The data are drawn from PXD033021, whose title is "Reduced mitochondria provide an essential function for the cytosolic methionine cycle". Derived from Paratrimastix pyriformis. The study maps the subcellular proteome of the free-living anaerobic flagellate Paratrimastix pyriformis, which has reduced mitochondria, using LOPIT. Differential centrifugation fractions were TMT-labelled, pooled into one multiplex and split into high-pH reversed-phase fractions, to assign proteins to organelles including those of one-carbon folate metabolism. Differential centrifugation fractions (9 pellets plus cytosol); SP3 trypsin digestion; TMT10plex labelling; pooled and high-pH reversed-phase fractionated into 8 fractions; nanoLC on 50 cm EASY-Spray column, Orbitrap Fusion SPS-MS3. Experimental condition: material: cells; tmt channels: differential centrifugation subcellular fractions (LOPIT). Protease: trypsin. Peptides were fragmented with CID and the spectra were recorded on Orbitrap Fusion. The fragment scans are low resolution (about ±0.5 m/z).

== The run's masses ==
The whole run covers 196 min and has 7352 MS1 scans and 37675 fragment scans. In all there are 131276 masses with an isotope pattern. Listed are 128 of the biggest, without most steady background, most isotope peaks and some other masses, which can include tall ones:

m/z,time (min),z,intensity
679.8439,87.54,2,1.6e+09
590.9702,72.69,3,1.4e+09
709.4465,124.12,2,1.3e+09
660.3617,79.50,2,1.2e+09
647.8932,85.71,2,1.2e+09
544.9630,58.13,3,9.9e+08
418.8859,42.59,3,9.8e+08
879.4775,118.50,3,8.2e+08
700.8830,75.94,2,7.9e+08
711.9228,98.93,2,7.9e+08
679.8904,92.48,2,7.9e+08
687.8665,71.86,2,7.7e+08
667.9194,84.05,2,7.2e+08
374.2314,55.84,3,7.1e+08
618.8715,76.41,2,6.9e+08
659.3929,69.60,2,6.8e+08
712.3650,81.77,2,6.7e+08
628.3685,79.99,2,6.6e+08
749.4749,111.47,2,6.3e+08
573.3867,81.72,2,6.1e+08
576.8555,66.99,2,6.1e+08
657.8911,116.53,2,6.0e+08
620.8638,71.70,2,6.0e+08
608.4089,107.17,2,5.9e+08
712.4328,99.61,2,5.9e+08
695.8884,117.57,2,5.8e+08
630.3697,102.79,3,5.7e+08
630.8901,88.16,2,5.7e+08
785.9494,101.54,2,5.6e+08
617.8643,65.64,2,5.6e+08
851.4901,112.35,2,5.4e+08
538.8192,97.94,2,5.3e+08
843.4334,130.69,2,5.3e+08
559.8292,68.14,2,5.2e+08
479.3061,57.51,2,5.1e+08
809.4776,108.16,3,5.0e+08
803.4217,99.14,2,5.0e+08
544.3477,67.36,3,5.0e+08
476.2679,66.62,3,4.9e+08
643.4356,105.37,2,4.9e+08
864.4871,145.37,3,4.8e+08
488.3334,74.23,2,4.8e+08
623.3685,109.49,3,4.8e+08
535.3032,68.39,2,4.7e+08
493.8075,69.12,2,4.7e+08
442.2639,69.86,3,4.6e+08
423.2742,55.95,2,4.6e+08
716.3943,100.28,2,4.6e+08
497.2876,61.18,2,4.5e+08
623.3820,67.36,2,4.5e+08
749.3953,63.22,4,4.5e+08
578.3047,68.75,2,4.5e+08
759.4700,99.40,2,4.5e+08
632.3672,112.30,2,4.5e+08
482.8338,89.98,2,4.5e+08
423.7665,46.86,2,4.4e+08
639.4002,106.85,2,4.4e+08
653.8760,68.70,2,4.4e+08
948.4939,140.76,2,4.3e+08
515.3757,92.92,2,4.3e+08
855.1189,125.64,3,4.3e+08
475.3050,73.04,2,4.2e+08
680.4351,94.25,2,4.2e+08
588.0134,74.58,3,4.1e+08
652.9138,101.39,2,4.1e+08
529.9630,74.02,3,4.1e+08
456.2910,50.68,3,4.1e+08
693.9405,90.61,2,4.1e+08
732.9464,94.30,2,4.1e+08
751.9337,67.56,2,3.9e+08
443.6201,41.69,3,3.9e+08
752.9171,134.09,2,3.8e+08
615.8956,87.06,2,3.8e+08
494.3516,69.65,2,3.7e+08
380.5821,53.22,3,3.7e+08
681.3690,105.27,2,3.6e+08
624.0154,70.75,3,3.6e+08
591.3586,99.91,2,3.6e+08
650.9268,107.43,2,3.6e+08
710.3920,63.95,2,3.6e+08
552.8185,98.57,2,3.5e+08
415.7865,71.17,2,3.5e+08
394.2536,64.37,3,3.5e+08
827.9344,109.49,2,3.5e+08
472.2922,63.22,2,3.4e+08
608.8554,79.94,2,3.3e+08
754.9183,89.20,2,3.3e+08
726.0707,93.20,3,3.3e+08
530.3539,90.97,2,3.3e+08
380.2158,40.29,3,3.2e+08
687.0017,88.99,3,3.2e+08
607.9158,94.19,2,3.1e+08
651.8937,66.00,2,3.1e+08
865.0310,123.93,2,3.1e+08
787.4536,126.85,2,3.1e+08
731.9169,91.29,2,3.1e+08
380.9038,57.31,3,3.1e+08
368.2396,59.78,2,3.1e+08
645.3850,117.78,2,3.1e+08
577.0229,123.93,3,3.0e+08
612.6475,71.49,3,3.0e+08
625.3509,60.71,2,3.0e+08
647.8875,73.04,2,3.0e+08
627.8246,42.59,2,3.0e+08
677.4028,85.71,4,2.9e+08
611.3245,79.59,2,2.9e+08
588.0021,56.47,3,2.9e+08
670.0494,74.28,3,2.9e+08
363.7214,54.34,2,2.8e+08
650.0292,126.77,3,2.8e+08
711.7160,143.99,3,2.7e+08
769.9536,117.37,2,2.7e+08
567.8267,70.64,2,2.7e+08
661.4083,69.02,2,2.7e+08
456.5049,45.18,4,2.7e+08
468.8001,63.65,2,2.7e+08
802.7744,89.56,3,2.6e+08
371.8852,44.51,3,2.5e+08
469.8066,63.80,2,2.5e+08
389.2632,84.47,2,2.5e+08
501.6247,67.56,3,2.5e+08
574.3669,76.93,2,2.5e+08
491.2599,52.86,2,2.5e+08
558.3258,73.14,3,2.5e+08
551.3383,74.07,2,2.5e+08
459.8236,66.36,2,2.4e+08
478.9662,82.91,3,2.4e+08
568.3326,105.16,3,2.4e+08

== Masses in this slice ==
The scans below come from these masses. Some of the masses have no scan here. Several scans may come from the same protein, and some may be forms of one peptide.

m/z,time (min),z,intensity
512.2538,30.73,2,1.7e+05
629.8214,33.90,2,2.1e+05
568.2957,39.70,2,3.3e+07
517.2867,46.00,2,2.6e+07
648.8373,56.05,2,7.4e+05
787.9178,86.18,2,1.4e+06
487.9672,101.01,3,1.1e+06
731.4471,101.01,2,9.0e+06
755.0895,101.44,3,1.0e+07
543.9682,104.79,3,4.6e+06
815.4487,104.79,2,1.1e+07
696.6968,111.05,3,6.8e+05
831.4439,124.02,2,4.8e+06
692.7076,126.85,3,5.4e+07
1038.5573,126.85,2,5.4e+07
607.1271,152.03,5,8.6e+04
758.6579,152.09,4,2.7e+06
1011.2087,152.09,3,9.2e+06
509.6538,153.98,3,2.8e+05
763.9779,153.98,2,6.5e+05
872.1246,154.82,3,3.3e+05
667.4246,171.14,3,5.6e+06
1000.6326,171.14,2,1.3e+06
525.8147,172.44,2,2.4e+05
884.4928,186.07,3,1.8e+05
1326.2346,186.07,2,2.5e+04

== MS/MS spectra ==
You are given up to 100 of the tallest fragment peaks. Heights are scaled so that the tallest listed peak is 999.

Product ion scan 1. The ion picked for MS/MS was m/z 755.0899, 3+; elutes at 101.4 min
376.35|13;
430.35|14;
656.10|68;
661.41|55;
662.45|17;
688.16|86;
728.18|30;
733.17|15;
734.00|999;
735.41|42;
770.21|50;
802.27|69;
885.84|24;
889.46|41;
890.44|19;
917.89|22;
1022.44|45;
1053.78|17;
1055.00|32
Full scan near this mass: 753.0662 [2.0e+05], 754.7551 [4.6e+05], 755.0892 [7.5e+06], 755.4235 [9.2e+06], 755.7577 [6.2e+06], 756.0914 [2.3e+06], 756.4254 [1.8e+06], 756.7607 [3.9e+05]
Putative peptide: [+229.1629]-SLPQM[+15.9949]RPFGDLDTAIK[+229.1629] 0.90
Protein: dihydropyrimidine dehydrogenase (NADP(+)) (PAPYR_2780, A0ABQ8UP25)
Labelled peaks:
430.35: b2
661.41: y4
662.45: y4 iso1
688.16: b10^2
735.41: b11-H2O^2
889.46: y6
890.44: y6 iso1
917.89: y14^2

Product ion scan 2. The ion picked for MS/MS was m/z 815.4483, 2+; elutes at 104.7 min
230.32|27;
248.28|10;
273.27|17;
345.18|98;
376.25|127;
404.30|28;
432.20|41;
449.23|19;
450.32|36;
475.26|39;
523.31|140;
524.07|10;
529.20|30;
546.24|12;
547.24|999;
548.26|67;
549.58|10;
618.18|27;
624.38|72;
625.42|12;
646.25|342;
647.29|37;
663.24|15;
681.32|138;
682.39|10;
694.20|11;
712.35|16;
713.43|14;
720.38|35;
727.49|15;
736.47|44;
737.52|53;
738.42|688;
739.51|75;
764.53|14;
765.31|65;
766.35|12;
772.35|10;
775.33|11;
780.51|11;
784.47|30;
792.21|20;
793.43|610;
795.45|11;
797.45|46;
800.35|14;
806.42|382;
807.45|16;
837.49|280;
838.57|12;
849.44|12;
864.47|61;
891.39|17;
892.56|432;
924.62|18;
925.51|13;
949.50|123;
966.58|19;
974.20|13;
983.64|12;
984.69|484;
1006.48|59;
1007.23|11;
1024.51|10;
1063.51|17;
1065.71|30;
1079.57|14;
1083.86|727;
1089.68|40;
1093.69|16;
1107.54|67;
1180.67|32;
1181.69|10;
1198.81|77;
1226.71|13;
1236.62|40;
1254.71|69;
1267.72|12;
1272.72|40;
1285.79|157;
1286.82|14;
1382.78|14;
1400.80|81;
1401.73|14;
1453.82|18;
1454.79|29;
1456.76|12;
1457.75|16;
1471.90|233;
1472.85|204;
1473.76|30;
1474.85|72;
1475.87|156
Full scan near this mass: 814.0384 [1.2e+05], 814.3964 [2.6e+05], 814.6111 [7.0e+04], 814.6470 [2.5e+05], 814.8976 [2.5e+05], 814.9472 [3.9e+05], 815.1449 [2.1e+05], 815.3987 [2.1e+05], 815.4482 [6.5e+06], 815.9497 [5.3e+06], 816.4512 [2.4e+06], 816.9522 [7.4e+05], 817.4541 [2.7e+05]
Putative peptide: [+229.1629]-DSDVFVGGTFK[+229.1629] 0.99
Protein: Uncharacterized protein (PAPYR_5575, A0ABQ8UHA3)
Labelled peaks:
345.18: b1
376.25: y1
404.30: a2
432.20: b2
523.31: y2
529.20: b3-H2O
547.24: b3
548.26: b3 iso1
624.38: y3
625.42: y3 iso1
646.25: b4
647.29: b4 iso1
681.32: y4
682.39: y4 iso1
720.38: y5-H2O
738.42: y5
739.51: y5 iso1
765.31: a5
793.43: b5
806.42: precursor-H2O^2
837.49: y6
838.57: y6 iso1
864.47: a6
892.56: b6
949.50: b7
984.69: y7
1006.48: b8
1065.71: y8-H2O
1083.86: y8
1107.54: b9
1180.67: y9-H2O
1236.62: b10-H2O
1254.71: b10
1285.79: y10
1286.82: y10 iso1

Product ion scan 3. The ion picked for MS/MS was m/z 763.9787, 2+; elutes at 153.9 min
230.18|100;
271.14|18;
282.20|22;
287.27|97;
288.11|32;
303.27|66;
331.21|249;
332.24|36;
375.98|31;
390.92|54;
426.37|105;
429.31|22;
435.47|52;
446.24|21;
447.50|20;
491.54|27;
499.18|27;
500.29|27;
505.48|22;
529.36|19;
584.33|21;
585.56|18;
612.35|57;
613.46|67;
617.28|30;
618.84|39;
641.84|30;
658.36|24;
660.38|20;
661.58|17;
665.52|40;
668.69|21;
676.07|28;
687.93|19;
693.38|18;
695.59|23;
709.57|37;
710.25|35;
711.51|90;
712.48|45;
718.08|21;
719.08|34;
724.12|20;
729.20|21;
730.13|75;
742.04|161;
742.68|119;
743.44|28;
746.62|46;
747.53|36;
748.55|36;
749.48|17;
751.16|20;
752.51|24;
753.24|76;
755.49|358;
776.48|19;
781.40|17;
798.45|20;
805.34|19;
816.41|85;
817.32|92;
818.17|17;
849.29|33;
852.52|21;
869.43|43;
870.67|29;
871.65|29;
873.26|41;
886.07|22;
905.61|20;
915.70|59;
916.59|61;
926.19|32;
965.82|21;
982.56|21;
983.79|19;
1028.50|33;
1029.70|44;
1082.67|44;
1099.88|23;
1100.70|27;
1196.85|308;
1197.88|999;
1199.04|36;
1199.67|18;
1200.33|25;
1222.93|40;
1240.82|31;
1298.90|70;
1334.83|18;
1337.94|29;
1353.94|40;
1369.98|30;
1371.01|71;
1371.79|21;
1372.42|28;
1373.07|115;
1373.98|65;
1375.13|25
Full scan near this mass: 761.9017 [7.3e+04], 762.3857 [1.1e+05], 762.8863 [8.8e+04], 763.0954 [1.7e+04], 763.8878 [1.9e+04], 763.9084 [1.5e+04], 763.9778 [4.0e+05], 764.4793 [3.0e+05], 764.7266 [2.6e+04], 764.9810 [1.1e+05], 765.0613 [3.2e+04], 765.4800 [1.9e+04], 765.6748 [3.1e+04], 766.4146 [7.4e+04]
Putative peptide: [+229.1629]-TPALVSALVSALR 0.99
Protein: Pumilio 12 (PAPYR_2913, A0ABQ8UND5)
Labelled peaks:
303.27: a1
331.21: b1
429.31: y4-NH3
446.24: y4
499.18: b3
584.33: a4
612.35: b4
658.36: y6
711.51: b5
816.41: y8
869.43: b7
915.70: y9
982.56: b8
1082.67: y11-NH3
1196.85: y12

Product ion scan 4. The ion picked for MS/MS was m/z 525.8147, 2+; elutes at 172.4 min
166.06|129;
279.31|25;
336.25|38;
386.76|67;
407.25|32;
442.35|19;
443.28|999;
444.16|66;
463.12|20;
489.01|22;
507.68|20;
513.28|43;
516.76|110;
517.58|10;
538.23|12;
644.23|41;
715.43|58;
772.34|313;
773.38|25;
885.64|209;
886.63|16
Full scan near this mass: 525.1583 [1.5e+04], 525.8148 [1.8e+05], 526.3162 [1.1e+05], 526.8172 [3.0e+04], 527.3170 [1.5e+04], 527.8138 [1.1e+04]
Putative peptide: [+229.1629]-GLLMAGLF 0.99
Protein: Uncharacterized protein (PAPYR_5575, A0ABQ8UHA3)
Labelled peaks:
166.06: y1
279.31: y2
336.25: y3
407.25: y4
513.28: b3
516.76: precursor-H2O^2
644.23: b4
715.43: b5
772.34: b6
773.38: b6 iso1
885.64: b7
886.63: b7 iso1

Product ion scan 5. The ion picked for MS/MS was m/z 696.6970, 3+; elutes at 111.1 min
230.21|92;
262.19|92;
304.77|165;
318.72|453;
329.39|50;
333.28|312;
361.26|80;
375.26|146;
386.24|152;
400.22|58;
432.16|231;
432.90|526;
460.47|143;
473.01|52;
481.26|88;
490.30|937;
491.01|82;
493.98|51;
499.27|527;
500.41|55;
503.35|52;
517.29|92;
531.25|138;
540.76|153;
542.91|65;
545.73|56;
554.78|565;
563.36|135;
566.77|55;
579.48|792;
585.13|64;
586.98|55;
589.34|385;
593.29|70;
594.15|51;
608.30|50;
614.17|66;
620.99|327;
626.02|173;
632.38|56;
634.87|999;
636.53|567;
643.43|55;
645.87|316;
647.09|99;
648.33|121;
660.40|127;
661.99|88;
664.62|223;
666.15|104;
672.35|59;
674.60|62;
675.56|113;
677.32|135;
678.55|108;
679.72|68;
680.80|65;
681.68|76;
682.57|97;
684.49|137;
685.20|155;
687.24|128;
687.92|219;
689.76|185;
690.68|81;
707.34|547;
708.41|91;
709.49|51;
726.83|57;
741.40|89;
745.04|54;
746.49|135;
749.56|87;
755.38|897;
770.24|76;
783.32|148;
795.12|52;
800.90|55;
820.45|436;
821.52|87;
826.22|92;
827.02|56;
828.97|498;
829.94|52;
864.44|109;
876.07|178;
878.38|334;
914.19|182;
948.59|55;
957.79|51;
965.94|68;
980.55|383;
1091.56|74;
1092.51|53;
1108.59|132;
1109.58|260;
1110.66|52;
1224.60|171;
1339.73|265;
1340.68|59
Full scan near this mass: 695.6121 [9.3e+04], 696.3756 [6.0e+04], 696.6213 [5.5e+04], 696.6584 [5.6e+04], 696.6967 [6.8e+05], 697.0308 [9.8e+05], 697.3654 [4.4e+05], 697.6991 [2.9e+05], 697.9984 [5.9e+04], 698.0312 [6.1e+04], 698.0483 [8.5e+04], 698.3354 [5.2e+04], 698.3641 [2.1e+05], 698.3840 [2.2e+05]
Putative peptide: [+229.1629]-GVLHLDDEC[+57.0215]LQFVASR 0.99
Protein: F-box domain-containing protein (PAPYR_2939, A0ABQ8URL0)
Labelled peaks:
262.19: y2
318.72: b4^2
333.28: y3
375.26: b5^2
386.24: b2
432.16: y4
432.90: b6^2
490.30: b7^2
491.01: y8^2
499.27: b3
500.41: b3 iso1
554.78: b8^2
579.48: y5
626.02: b9-H2O^2
634.87: b9^2
636.53: b4
682.57: b10-H2O^2
707.34: y6
708.41: y6 iso1
726.83: y12^2
746.49: b11-H2O^2
749.56: b5
755.38: b11^2
820.45: y7
821.52: y7 iso1
828.97: b12^2
864.44: b6
878.38: b13^2
914.19: b14^2
957.79: b15^2
980.55: y8
1108.59: b8
1109.58: y9
1110.66: y9 iso1
1224.60: y10
1339.73: y11
1340.68: y11 iso1

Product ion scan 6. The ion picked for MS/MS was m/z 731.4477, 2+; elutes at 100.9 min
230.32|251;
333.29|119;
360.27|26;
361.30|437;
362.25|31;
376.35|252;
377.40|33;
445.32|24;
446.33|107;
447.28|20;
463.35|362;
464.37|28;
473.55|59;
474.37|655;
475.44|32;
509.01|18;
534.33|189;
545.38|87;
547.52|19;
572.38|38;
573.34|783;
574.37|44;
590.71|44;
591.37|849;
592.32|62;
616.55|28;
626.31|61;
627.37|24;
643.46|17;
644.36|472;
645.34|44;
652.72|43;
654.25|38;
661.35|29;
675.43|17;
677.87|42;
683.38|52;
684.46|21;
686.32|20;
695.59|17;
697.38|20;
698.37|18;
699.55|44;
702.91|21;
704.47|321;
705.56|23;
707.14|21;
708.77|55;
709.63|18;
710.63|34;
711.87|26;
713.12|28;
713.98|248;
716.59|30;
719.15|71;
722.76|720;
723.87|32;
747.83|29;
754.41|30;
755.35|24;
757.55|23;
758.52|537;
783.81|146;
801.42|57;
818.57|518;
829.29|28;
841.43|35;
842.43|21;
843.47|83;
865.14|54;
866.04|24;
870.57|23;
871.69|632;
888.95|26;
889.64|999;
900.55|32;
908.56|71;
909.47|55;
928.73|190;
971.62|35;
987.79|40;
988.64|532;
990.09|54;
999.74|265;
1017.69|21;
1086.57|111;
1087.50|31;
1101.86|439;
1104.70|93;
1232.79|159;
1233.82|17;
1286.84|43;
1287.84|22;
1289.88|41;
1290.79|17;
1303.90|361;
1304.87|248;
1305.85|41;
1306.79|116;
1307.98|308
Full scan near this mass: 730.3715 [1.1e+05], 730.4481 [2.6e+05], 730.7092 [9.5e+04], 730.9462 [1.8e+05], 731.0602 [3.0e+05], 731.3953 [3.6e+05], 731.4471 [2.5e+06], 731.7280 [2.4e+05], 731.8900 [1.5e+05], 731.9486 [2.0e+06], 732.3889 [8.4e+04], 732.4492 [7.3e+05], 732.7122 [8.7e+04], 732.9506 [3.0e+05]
Putative peptide: [+229.1629]-MLVANLGASK[+229.1629] 0.99
Protein: Uncharacterized protein (PAPYR_5575, A0ABQ8UHA3)
Labelled peaks:
333.29: a1
361.30: b1
362.25: b1 iso1
376.35: y1
377.40: y1 iso1
446.33: a2 or y2-NH3
463.35: y2
464.37: y2 iso1
474.37: b2
475.44: b2 iso1
534.33: y3
545.38: a3
573.34: b3
591.37: y4
592.32: y4 iso1
616.55: a4
644.36: b4
645.34: b4 iso1
704.47: y5
705.56: y5 iso1
722.76: precursor-H2O^2
758.52: b5
818.57: y6
871.69: b6
889.64: y7
928.73: b7
988.64: y8
999.74: b8
1086.57: b9
1087.50: b9 iso1
1101.86: y9

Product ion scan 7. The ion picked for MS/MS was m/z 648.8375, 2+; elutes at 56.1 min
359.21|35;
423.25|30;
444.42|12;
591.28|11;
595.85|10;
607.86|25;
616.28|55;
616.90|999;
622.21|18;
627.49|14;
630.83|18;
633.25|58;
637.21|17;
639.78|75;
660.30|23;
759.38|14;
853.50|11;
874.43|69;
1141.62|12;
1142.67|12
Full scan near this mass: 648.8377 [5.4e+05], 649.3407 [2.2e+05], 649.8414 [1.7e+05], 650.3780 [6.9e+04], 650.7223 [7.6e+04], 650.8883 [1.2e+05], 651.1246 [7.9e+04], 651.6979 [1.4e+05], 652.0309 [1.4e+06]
Putative peptide: [+229.1629]-TISEVDM[+15.9949]TR 0.90
Protein: dihydropyrimidine dehydrogenase (NADP(+)) (PAPYR_2780, A0ABQ8UP25)
Labelled peaks:
423.25: y3
639.78: precursor-H2O^2
660.30: b4
759.38: b5
874.43: b6

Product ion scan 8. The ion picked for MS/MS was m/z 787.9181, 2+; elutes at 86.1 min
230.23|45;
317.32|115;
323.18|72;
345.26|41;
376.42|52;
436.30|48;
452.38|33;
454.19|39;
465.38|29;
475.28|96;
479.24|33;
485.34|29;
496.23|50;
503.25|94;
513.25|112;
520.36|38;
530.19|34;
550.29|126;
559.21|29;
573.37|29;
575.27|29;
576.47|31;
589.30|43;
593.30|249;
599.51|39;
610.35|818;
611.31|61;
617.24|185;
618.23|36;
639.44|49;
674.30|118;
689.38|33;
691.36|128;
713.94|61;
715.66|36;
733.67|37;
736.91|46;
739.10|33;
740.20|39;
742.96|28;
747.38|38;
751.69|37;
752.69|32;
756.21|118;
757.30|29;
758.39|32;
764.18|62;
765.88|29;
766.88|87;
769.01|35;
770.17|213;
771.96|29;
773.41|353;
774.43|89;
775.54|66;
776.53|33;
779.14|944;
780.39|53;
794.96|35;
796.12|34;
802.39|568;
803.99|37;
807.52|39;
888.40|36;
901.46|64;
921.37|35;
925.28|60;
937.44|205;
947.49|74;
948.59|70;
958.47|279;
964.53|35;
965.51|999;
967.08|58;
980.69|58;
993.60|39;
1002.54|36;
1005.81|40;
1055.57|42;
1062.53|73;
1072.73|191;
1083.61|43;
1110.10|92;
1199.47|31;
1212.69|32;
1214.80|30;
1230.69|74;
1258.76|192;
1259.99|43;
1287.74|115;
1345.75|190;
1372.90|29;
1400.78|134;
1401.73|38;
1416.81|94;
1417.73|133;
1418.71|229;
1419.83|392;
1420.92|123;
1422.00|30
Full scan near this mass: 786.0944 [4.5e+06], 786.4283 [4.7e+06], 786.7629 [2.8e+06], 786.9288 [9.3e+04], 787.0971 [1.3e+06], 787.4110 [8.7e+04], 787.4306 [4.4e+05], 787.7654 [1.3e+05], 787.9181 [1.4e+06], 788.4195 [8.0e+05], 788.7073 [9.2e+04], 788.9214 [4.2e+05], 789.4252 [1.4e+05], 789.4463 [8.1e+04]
Putative peptide: [+229.1629]-SWNGQYPPQLR 0.99
Protein: dihydropyrimidine dehydrogenase (NADP(+)) (PAPYR_2780, A0ABQ8UP25)
Labelled peaks:
317.32: b1
475.28: a2
485.34: b2-H2O
496.23: y4-NH3
503.25: b2
513.25: y4
589.30: a3
593.30: y5-NH3
610.35: y5
611.31: y5 iso1
617.24: b3
618.23: b3 iso1
674.30: b4
773.41: y6
774.43: y6 iso1
779.14: precursor-H2O^2
802.39: b5
901.46: y7
937.44: a6
947.49: b6-H2O
958.47: y8
965.51: b6
1055.57: y9-NH3
1062.53: b7
1072.73: y9
1258.76: y10
1287.74: b9
1400.78: b10
1401.73: b10 iso1

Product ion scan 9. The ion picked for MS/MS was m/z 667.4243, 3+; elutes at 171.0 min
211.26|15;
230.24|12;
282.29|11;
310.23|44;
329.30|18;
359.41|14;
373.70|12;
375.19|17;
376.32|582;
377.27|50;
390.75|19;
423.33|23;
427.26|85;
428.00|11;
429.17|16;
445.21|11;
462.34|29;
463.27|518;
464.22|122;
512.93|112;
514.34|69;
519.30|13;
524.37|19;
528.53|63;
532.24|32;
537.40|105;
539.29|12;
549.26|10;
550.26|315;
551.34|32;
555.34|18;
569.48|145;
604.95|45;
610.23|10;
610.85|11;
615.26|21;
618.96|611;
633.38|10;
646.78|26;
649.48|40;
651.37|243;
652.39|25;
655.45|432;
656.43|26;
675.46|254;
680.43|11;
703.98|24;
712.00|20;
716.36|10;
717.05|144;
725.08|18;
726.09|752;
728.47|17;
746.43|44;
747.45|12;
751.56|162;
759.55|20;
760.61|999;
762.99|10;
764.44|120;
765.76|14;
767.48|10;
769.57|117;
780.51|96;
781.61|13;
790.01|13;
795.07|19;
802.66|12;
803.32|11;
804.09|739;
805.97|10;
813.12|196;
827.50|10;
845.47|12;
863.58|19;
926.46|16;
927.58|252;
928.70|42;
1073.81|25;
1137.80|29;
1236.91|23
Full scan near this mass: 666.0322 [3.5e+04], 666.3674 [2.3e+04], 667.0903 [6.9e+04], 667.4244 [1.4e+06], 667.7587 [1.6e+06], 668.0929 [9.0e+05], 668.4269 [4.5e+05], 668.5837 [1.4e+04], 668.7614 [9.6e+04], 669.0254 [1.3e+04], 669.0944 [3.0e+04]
Putative peptide: [+229.1629]-VPLAGLFPLVLTSSK[+229.1629] 0.99
Protein: Uncharacterized protein (PAPYR_5575, A0ABQ8UHA3)
Labelled peaks:
376.32: y1
377.27: y1 iso1
463.27: y2
464.22: y2 iso1
512.93: b8^2
532.24: y3-H2O
537.40: y8^2
550.26: y3
551.34: y3 iso1
569.48: b9^2
618.96: b10^2
649.48: b5-H2O
651.37: y4
652.39: y4 iso1
675.46: b11^2
717.05: b12-H2O^2
726.09: b12^2
746.43: y5-H2O
747.45: y5-H2O iso1
760.61: b13-H2O^2
764.44: y5
769.57: b13^2
780.51: b6
781.61: b6 iso1
804.09: b14-H2O^2
813.12: b14^2
927.58: b7
928.70: b7 iso1
1073.81: y8
1137.80: b9
1236.91: b10

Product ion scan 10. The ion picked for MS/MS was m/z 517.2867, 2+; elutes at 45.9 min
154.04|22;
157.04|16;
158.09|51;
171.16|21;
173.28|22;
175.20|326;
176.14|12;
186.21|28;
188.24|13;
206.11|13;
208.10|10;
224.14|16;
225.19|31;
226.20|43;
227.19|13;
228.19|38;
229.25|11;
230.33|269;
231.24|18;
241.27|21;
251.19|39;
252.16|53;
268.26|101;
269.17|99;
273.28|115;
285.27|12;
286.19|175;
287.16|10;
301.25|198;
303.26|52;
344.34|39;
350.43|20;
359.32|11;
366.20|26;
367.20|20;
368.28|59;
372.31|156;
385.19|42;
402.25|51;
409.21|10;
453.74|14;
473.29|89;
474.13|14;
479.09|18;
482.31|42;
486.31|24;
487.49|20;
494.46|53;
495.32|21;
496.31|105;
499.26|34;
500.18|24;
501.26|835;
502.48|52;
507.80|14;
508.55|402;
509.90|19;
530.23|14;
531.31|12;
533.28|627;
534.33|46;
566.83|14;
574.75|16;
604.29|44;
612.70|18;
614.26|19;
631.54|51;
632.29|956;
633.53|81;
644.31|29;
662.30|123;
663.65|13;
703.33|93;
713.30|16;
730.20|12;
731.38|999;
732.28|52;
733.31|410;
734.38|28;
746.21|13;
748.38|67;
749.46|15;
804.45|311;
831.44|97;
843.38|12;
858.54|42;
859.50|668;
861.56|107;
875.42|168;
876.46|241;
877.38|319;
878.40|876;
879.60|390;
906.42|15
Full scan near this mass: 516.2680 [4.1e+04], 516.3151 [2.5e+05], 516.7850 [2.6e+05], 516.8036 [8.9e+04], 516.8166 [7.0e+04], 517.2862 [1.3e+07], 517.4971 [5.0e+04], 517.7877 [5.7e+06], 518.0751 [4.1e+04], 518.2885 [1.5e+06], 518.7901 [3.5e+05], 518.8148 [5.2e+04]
Putative peptide: [+229.1629]-AAEMVQR 0.99
Protein: dihydropyrimidine dehydrogenase (NADP(+)) (PAPYR_2780, A0ABQ8UP25)
Labelled peaks:
158.09: y1-NH3
175.20: y1
273.28: a1
286.19: y2-NH3
301.25: b1
303.26: y2
344.34: a2
372.31: b2
385.19: y3-NH3
402.25: y3
473.29: a3
501.26: b3
508.55: precursor-H2O^2
533.28: y4
534.33: y4 iso1
604.29: a4
632.29: b4
644.31: y5-H2O
662.30: y5
731.38: b5
732.28: b5 iso1
733.31: y6
734.38: y6 iso1
831.44: a6
859.50: b6

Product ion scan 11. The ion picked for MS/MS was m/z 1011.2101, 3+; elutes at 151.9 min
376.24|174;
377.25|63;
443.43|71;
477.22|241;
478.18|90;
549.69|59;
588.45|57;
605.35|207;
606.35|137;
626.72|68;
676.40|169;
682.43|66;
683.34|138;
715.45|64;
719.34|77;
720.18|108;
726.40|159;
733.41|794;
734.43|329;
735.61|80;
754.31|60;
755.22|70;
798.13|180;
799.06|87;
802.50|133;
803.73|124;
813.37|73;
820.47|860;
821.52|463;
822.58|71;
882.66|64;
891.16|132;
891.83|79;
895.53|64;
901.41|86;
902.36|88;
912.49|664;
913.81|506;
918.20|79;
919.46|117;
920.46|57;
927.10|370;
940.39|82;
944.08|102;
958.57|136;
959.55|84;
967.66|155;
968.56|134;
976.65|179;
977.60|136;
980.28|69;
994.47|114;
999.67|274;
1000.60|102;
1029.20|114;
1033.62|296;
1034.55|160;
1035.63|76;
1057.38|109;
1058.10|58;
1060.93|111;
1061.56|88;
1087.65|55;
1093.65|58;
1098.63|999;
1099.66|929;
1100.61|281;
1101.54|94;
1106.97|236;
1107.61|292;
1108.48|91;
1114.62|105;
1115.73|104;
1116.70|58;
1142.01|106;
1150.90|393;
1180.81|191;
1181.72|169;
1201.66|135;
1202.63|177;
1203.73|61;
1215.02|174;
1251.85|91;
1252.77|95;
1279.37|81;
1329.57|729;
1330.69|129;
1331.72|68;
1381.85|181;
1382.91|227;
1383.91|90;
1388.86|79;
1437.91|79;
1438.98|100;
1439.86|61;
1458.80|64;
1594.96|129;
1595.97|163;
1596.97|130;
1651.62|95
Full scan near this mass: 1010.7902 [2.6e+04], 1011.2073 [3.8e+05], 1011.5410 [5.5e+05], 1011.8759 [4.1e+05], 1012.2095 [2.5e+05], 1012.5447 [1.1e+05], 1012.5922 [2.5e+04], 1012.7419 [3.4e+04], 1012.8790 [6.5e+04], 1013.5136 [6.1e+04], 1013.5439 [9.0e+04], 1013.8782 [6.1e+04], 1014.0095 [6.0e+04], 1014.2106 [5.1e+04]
Putative peptide: [+229.1629]-VNPDASVWPSVGGVWAFGGVSGAQTK[+229.1629] 0.99
Protein: dihydropyrimidine dehydrogenase (NADP(+)) (PAPYR_2780, A0ABQ8UP25)
Labelled peaks:
376.24: y1
377.25: y1 iso1
477.22: y2
478.18: y2 iso1
588.45: y3-NH3
605.35: y3
676.40: y4
715.45: y5-H2O
719.34: y12^2
726.40: b5
733.41: y5
734.43: y5 iso1
798.13: b14^2
802.50: y6-H2O
813.37: b6
820.47: y6
821.52: y6 iso1
891.16: b15^2
895.53: b7-NH3
912.49: b7
919.46: y7 or y17^2
958.57: y8-H2O or y18-H2O^2
967.66: y18^2
976.65: y8
977.60: y8 iso1
1033.62: y9
1034.55: y9 iso1
1057.38: b19^2
1098.63: b8
1381.85: b11
1437.91: y12
1594.96: b14

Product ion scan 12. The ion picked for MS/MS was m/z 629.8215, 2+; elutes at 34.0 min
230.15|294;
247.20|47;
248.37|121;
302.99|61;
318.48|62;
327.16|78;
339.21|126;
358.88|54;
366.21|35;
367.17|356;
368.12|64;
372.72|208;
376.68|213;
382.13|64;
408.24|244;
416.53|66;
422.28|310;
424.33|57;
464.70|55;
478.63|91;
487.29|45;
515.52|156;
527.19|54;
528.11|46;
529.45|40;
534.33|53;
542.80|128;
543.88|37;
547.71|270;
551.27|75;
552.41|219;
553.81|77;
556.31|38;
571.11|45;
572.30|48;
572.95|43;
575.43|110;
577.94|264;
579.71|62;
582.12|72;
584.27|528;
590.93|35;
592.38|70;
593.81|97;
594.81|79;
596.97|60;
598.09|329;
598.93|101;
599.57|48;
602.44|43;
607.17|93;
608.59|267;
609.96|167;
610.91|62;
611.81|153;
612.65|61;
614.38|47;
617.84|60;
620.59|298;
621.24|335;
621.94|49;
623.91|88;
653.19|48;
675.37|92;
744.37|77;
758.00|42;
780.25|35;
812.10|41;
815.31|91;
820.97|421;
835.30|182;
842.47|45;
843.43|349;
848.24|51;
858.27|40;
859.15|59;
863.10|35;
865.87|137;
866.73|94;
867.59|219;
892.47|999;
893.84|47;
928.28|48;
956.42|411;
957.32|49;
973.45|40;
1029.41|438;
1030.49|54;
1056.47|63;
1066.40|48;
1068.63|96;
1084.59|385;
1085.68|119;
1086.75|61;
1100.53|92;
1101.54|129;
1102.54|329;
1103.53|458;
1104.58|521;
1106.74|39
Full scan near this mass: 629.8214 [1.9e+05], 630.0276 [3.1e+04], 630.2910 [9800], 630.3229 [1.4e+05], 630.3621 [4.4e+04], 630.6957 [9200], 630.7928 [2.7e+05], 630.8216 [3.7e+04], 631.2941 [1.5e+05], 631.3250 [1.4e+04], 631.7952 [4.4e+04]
Putative peptide: [+229.1629]-HGC[+57.0215]C[+57.0215]VLQR 0.99
Protein: Pumilio 12 (PAPYR_2913, A0ABQ8UND5)
Labelled peaks:
339.21: a1
367.17: b1
368.12: b1 iso1
372.72: b4^2
422.28: b5^2
424.33: b2
515.52: y4
542.80: b7^2
556.31: a3
584.27: b3
621.24: precursor-H2O^2
675.37: y5
744.37: b4
835.30: y6
843.43: b5
892.47: y7
956.42: b6
957.32: b6 iso1
1084.59: b7
1085.68: b7 iso1

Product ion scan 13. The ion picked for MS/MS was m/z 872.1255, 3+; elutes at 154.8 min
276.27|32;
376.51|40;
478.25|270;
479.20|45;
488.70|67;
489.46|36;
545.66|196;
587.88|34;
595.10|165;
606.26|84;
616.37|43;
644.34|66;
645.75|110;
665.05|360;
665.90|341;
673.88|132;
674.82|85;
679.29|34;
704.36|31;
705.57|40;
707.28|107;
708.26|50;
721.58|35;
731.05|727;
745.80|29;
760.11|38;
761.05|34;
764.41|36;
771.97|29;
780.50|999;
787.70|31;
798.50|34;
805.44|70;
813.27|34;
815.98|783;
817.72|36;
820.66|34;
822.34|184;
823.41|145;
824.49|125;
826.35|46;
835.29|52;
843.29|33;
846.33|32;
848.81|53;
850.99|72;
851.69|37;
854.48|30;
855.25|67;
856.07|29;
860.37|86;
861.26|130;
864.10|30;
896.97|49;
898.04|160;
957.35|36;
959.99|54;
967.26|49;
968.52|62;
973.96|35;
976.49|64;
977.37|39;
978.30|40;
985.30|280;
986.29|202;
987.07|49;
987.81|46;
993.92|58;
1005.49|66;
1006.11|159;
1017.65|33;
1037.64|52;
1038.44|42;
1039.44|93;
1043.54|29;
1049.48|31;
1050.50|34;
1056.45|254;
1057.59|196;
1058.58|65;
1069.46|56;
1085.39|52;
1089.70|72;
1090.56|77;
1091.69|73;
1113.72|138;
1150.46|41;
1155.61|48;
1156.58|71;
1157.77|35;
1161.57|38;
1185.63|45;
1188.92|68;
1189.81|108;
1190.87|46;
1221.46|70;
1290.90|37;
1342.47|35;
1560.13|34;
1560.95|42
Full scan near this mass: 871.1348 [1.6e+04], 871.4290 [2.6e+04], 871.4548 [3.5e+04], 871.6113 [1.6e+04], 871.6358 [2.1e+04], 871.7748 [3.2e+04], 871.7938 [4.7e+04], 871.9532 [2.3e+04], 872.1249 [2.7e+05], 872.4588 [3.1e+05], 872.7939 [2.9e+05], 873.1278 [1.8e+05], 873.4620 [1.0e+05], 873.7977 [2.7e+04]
Putative peptide: [+229.1629]-SFVLNDAIVTGLVAYDTQSDTR 0.99
Protein: Uncharacterized protein (PAPYR_5575, A0ABQ8UHA3)
Labelled peaks:
276.27: y2
478.25: y4
479.20: y4 iso1
595.10: b9^2
606.26: y5
665.05: b11-H2O^2
673.88: b11^2
707.28: y6
708.26: y6 iso1
822.34: y7
896.97: b15^2
976.49: b7
977.37: b7 iso1
985.30: y8
986.29: y8 iso1
1039.44: y9-NH3
1056.45: y9
1057.59: y9 iso1
1089.70: b8
1155.61: y10

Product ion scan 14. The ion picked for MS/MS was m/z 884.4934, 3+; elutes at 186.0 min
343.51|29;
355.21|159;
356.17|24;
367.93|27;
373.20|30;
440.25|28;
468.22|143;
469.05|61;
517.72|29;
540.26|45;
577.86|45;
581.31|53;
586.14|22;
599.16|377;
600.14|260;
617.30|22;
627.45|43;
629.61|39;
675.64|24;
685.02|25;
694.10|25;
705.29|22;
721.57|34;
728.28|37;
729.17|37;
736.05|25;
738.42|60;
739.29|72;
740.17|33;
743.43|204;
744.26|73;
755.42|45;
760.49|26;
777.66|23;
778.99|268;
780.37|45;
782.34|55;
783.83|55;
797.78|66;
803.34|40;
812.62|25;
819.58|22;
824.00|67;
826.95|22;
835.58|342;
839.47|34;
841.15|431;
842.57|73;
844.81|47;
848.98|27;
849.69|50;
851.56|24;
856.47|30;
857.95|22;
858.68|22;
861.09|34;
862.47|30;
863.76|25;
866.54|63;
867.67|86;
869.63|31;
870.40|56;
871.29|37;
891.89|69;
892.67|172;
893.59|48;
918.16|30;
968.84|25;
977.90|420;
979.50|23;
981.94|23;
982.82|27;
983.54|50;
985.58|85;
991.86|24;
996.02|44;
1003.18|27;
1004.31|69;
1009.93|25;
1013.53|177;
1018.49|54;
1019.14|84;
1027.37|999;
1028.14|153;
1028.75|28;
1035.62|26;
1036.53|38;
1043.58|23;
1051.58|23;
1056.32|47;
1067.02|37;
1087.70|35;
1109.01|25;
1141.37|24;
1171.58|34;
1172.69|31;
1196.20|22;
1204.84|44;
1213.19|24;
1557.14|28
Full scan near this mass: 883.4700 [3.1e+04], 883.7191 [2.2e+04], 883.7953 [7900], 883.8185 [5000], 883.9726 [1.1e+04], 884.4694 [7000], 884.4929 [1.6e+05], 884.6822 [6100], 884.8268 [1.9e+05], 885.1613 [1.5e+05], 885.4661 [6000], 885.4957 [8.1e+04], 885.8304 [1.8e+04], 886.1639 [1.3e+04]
Putative peptide: [+229.1629]-LNVATQEWSQVALLNGVPEQIL 0.90
Protein: Uncharacterized protein (PAPYR_5575, A0ABQ8UHA3)
Labelled peaks:
355.21: y3-H2O
356.17: y3-H2O iso1
373.20: y3
599.16: y5
627.45: b4
743.43: b11^2
755.42: y7
778.99: b12^2
835.58: b13^2
856.47: b6
977.90: b16^2
985.58: b7
1027.37: b17^2
1171.58: b8
1172.69: b8 iso1

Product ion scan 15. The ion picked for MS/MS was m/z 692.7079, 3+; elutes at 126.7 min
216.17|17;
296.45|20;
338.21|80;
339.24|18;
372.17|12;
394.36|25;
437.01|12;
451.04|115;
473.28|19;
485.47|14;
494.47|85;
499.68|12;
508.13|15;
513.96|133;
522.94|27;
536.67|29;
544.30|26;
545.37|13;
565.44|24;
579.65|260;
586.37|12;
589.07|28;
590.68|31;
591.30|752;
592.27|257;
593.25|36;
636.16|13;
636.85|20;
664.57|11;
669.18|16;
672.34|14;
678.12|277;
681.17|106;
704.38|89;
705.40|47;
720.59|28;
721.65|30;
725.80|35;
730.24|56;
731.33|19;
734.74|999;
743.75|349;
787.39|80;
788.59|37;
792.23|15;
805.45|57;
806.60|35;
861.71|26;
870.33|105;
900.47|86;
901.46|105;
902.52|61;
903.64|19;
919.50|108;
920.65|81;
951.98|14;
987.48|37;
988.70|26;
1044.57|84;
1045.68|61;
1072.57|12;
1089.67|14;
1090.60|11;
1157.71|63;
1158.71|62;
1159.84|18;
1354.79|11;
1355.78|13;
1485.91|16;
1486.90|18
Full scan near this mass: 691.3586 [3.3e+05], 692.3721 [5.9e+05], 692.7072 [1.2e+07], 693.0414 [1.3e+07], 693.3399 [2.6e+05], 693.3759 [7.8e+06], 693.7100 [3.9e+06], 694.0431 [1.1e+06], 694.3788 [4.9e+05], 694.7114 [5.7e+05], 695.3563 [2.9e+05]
Putative peptide: [+229.1629]-EGGAWGISGINTIPGVYR 0.99
Protein: dihydropyrimidine dehydrogenase (NADP(+)) (PAPYR_2780, A0ABQ8UP25)
Labelled peaks:
338.21: y2
451.04: b7^2
473.28: b3
513.96: b9-H2O^2
522.94: b9^2
544.30: b4
579.65: b10^2
589.07: y11^2
591.30: y5
592.27: y5 iso1
678.12: b12-H2O^2
704.38: y6
705.40: y6 iso1
730.24: b5
731.33: b5 iso1
734.74: b13-H2O^2
743.75: b13^2
787.39: b6
788.59: b6 iso1
805.45: y7
806.60: y7 iso1
870.33: b16^2
900.47: b7
901.46: y8-H2O
919.50: y8
920.65: y8 iso1
987.48: b8
1044.57: b9
1045.68: b9 iso1
1157.71: b10

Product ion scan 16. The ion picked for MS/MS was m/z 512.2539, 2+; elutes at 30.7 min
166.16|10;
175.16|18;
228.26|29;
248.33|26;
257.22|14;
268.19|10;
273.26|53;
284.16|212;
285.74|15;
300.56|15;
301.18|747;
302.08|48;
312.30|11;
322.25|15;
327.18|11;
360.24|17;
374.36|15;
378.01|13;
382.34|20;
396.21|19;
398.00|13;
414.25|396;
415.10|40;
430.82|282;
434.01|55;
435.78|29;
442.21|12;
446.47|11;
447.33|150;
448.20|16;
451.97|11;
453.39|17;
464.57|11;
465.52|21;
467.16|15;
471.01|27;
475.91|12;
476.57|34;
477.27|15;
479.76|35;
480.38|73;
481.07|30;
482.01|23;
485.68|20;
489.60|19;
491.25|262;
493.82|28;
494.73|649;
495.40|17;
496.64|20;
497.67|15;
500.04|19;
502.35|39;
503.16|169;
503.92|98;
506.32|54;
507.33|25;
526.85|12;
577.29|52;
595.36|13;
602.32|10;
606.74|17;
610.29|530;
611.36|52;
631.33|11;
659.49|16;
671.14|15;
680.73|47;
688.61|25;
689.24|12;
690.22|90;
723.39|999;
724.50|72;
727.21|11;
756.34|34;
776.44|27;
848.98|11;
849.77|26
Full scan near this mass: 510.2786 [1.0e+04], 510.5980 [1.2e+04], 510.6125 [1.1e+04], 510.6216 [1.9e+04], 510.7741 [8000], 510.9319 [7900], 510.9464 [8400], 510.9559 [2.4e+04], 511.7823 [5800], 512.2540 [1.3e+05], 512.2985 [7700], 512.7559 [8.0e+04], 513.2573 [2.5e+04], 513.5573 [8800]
Putative peptide: YHLYSQGR 0.99
Protein: dihydropyrimidine dehydrogenase (NADP(+)) (PAPYR_2780, A0ABQ8UP25)
Labelled peaks:
273.26: a2
284.16: b2-NH3
301.18: b2
414.25: b3
415.10: b3 iso1
430.82: y7^2
447.33: y4
448.20: y4 iso1
503.16: precursor-H2O^2
577.29: b4
610.29: y5
611.36: y5 iso1
723.39: y6
724.50: y6 iso1

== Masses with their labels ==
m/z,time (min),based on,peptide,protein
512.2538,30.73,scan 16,YHLYSQGR,dihydropyrimidine dehydrogenase (NADP(+)) (A0ABQ8UP25)
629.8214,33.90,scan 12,[+229.1629]-HGC[+57.0215]C[+57.0215]VLQR,Pumilio 12 (A0ABQ8UND5)
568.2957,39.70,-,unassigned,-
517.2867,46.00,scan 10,[+229.1629]-AAEMVQR,dihydropyrimidine dehydrogenase (NADP(+)) (A0ABQ8UP25)
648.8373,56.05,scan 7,[+229.1629]-TISEVDM[+15.9949]TR,dihydropyrimidine dehydrogenase (NADP(+)) (A0ABQ8UP25)
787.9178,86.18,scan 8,[+229.1629]-SWNGQYPPQLR,dihydropyrimidine dehydrogenase (NADP(+)) (A0ABQ8UP25)
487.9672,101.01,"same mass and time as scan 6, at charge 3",[+229.1629]-MLVANLGASK[+229.1629],Uncharacterized protein (A0ABQ8UHA3)
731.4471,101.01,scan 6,[+229.1629]-MLVANLGASK[+229.1629],Uncharacterized protein (A0ABQ8UHA3)
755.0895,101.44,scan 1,[+229.1629]-SLPQM[+15.9949]RPFGDLDTAIK[+229.1629],dihydropyrimidine dehydrogenase (NADP(+)) (A0ABQ8UP25)
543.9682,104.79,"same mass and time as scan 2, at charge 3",[+229.1629]-DSDVFVGGTFK[+229.1629],Uncharacterized protein (A0ABQ8UHA3)
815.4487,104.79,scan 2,[+229.1629]-DSDVFVGGTFK[+229.1629],Uncharacterized protein (A0ABQ8UHA3)
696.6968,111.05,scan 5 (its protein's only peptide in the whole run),[+229.1629]-GVLHLDDEC[+57.0215]LQFVASR,F-box domain-containing protein (A0ABQ8URL0) (rests on one peptide)
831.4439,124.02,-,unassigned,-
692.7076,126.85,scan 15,[+229.1629]-EGGAWGISGINTIPGVYR,dihydropyrimidine dehydrogenase (NADP(+)) (A0ABQ8UP25)
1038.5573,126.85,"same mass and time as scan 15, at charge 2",[+229.1629]-EGGAWGISGINTIPGVYR,dihydropyrimidine dehydrogenase (NADP(+)) (A0ABQ8UP25)
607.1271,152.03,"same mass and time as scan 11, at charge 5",[+229.1629]-VNPDASVWPSVGGVWAFGGVSGAQTK[+229.1629],dihydropyrimidine dehydrogenase (NADP(+)) (A0ABQ8UP25)
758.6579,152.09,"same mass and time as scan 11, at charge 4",[+229.1629]-VNPDASVWPSVGGVWAFGGVSGAQTK[+229.1629],dihydropyrimidine dehydrogenase (NADP(+)) (A0ABQ8UP25)
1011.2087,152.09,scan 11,[+229.1629]-VNPDASVWPSVGGVWAFGGVSGAQTK[+229.1629],dihydropyrimidine dehydrogenase (NADP(+)) (A0ABQ8UP25)
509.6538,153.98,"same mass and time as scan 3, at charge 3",[+229.1629]-TPALVSALVSALR,Pumilio 12 (A0ABQ8UND5)
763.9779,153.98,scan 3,[+229.1629]-TPALVSALVSALR,Pumilio 12 (A0ABQ8UND5)
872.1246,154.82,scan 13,[+229.1629]-SFVLNDAIVTGLVAYDTQSDTR,Uncharacterized protein (A0ABQ8UHA3)
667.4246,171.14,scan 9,[+229.1629]-VPLAGLFPLVLTSSK[+229.1629],Uncharacterized protein (A0ABQ8UHA3)
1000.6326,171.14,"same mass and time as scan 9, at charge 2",[+229.1629]-VPLAGLFPLVLTSSK[+229.1629],Uncharacterized protein (A0ABQ8UHA3)
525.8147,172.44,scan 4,[+229.1629]-GLLMAGLF,Uncharacterized protein (A0ABQ8UHA3)
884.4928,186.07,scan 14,[+229.1629]-LNVATQEWSQVALLNGVPEQIL,Uncharacterized protein (A0ABQ8UHA3)
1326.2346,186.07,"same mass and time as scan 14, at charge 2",[+229.1629]-LNVATQEWSQVALLNGVPEQIL,Uncharacterized protein (A0ABQ8UHA3)

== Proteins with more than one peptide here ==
- Scans 1, 7, 8, 10, 11, 15 and 16: 7 peptides of dihydropyrimidine dehydrogenase (NADP(+)) (PAPYR_2780, A0ABQ8UP25). These scans cover residues 744-787, 852-859, 864-874, 941-947 and 968-992 of its 1051 residues.
- Scans 2, 4, 6, 9, 13 and 14: 6 peptides of Uncharacterized protein (PAPYR_5575, A0ABQ8UHA3). These scans cover residues 85-106, 125-135, 196-217, 314-321, 431-445 and 716-725 of its 936 residues.
- Scans 3 and 12: 2 peptides of Pumilio 12 (PAPYR_2913, A0ABQ8UND5). These scans cover residues 563-575 and 622-629 of its 758 residues.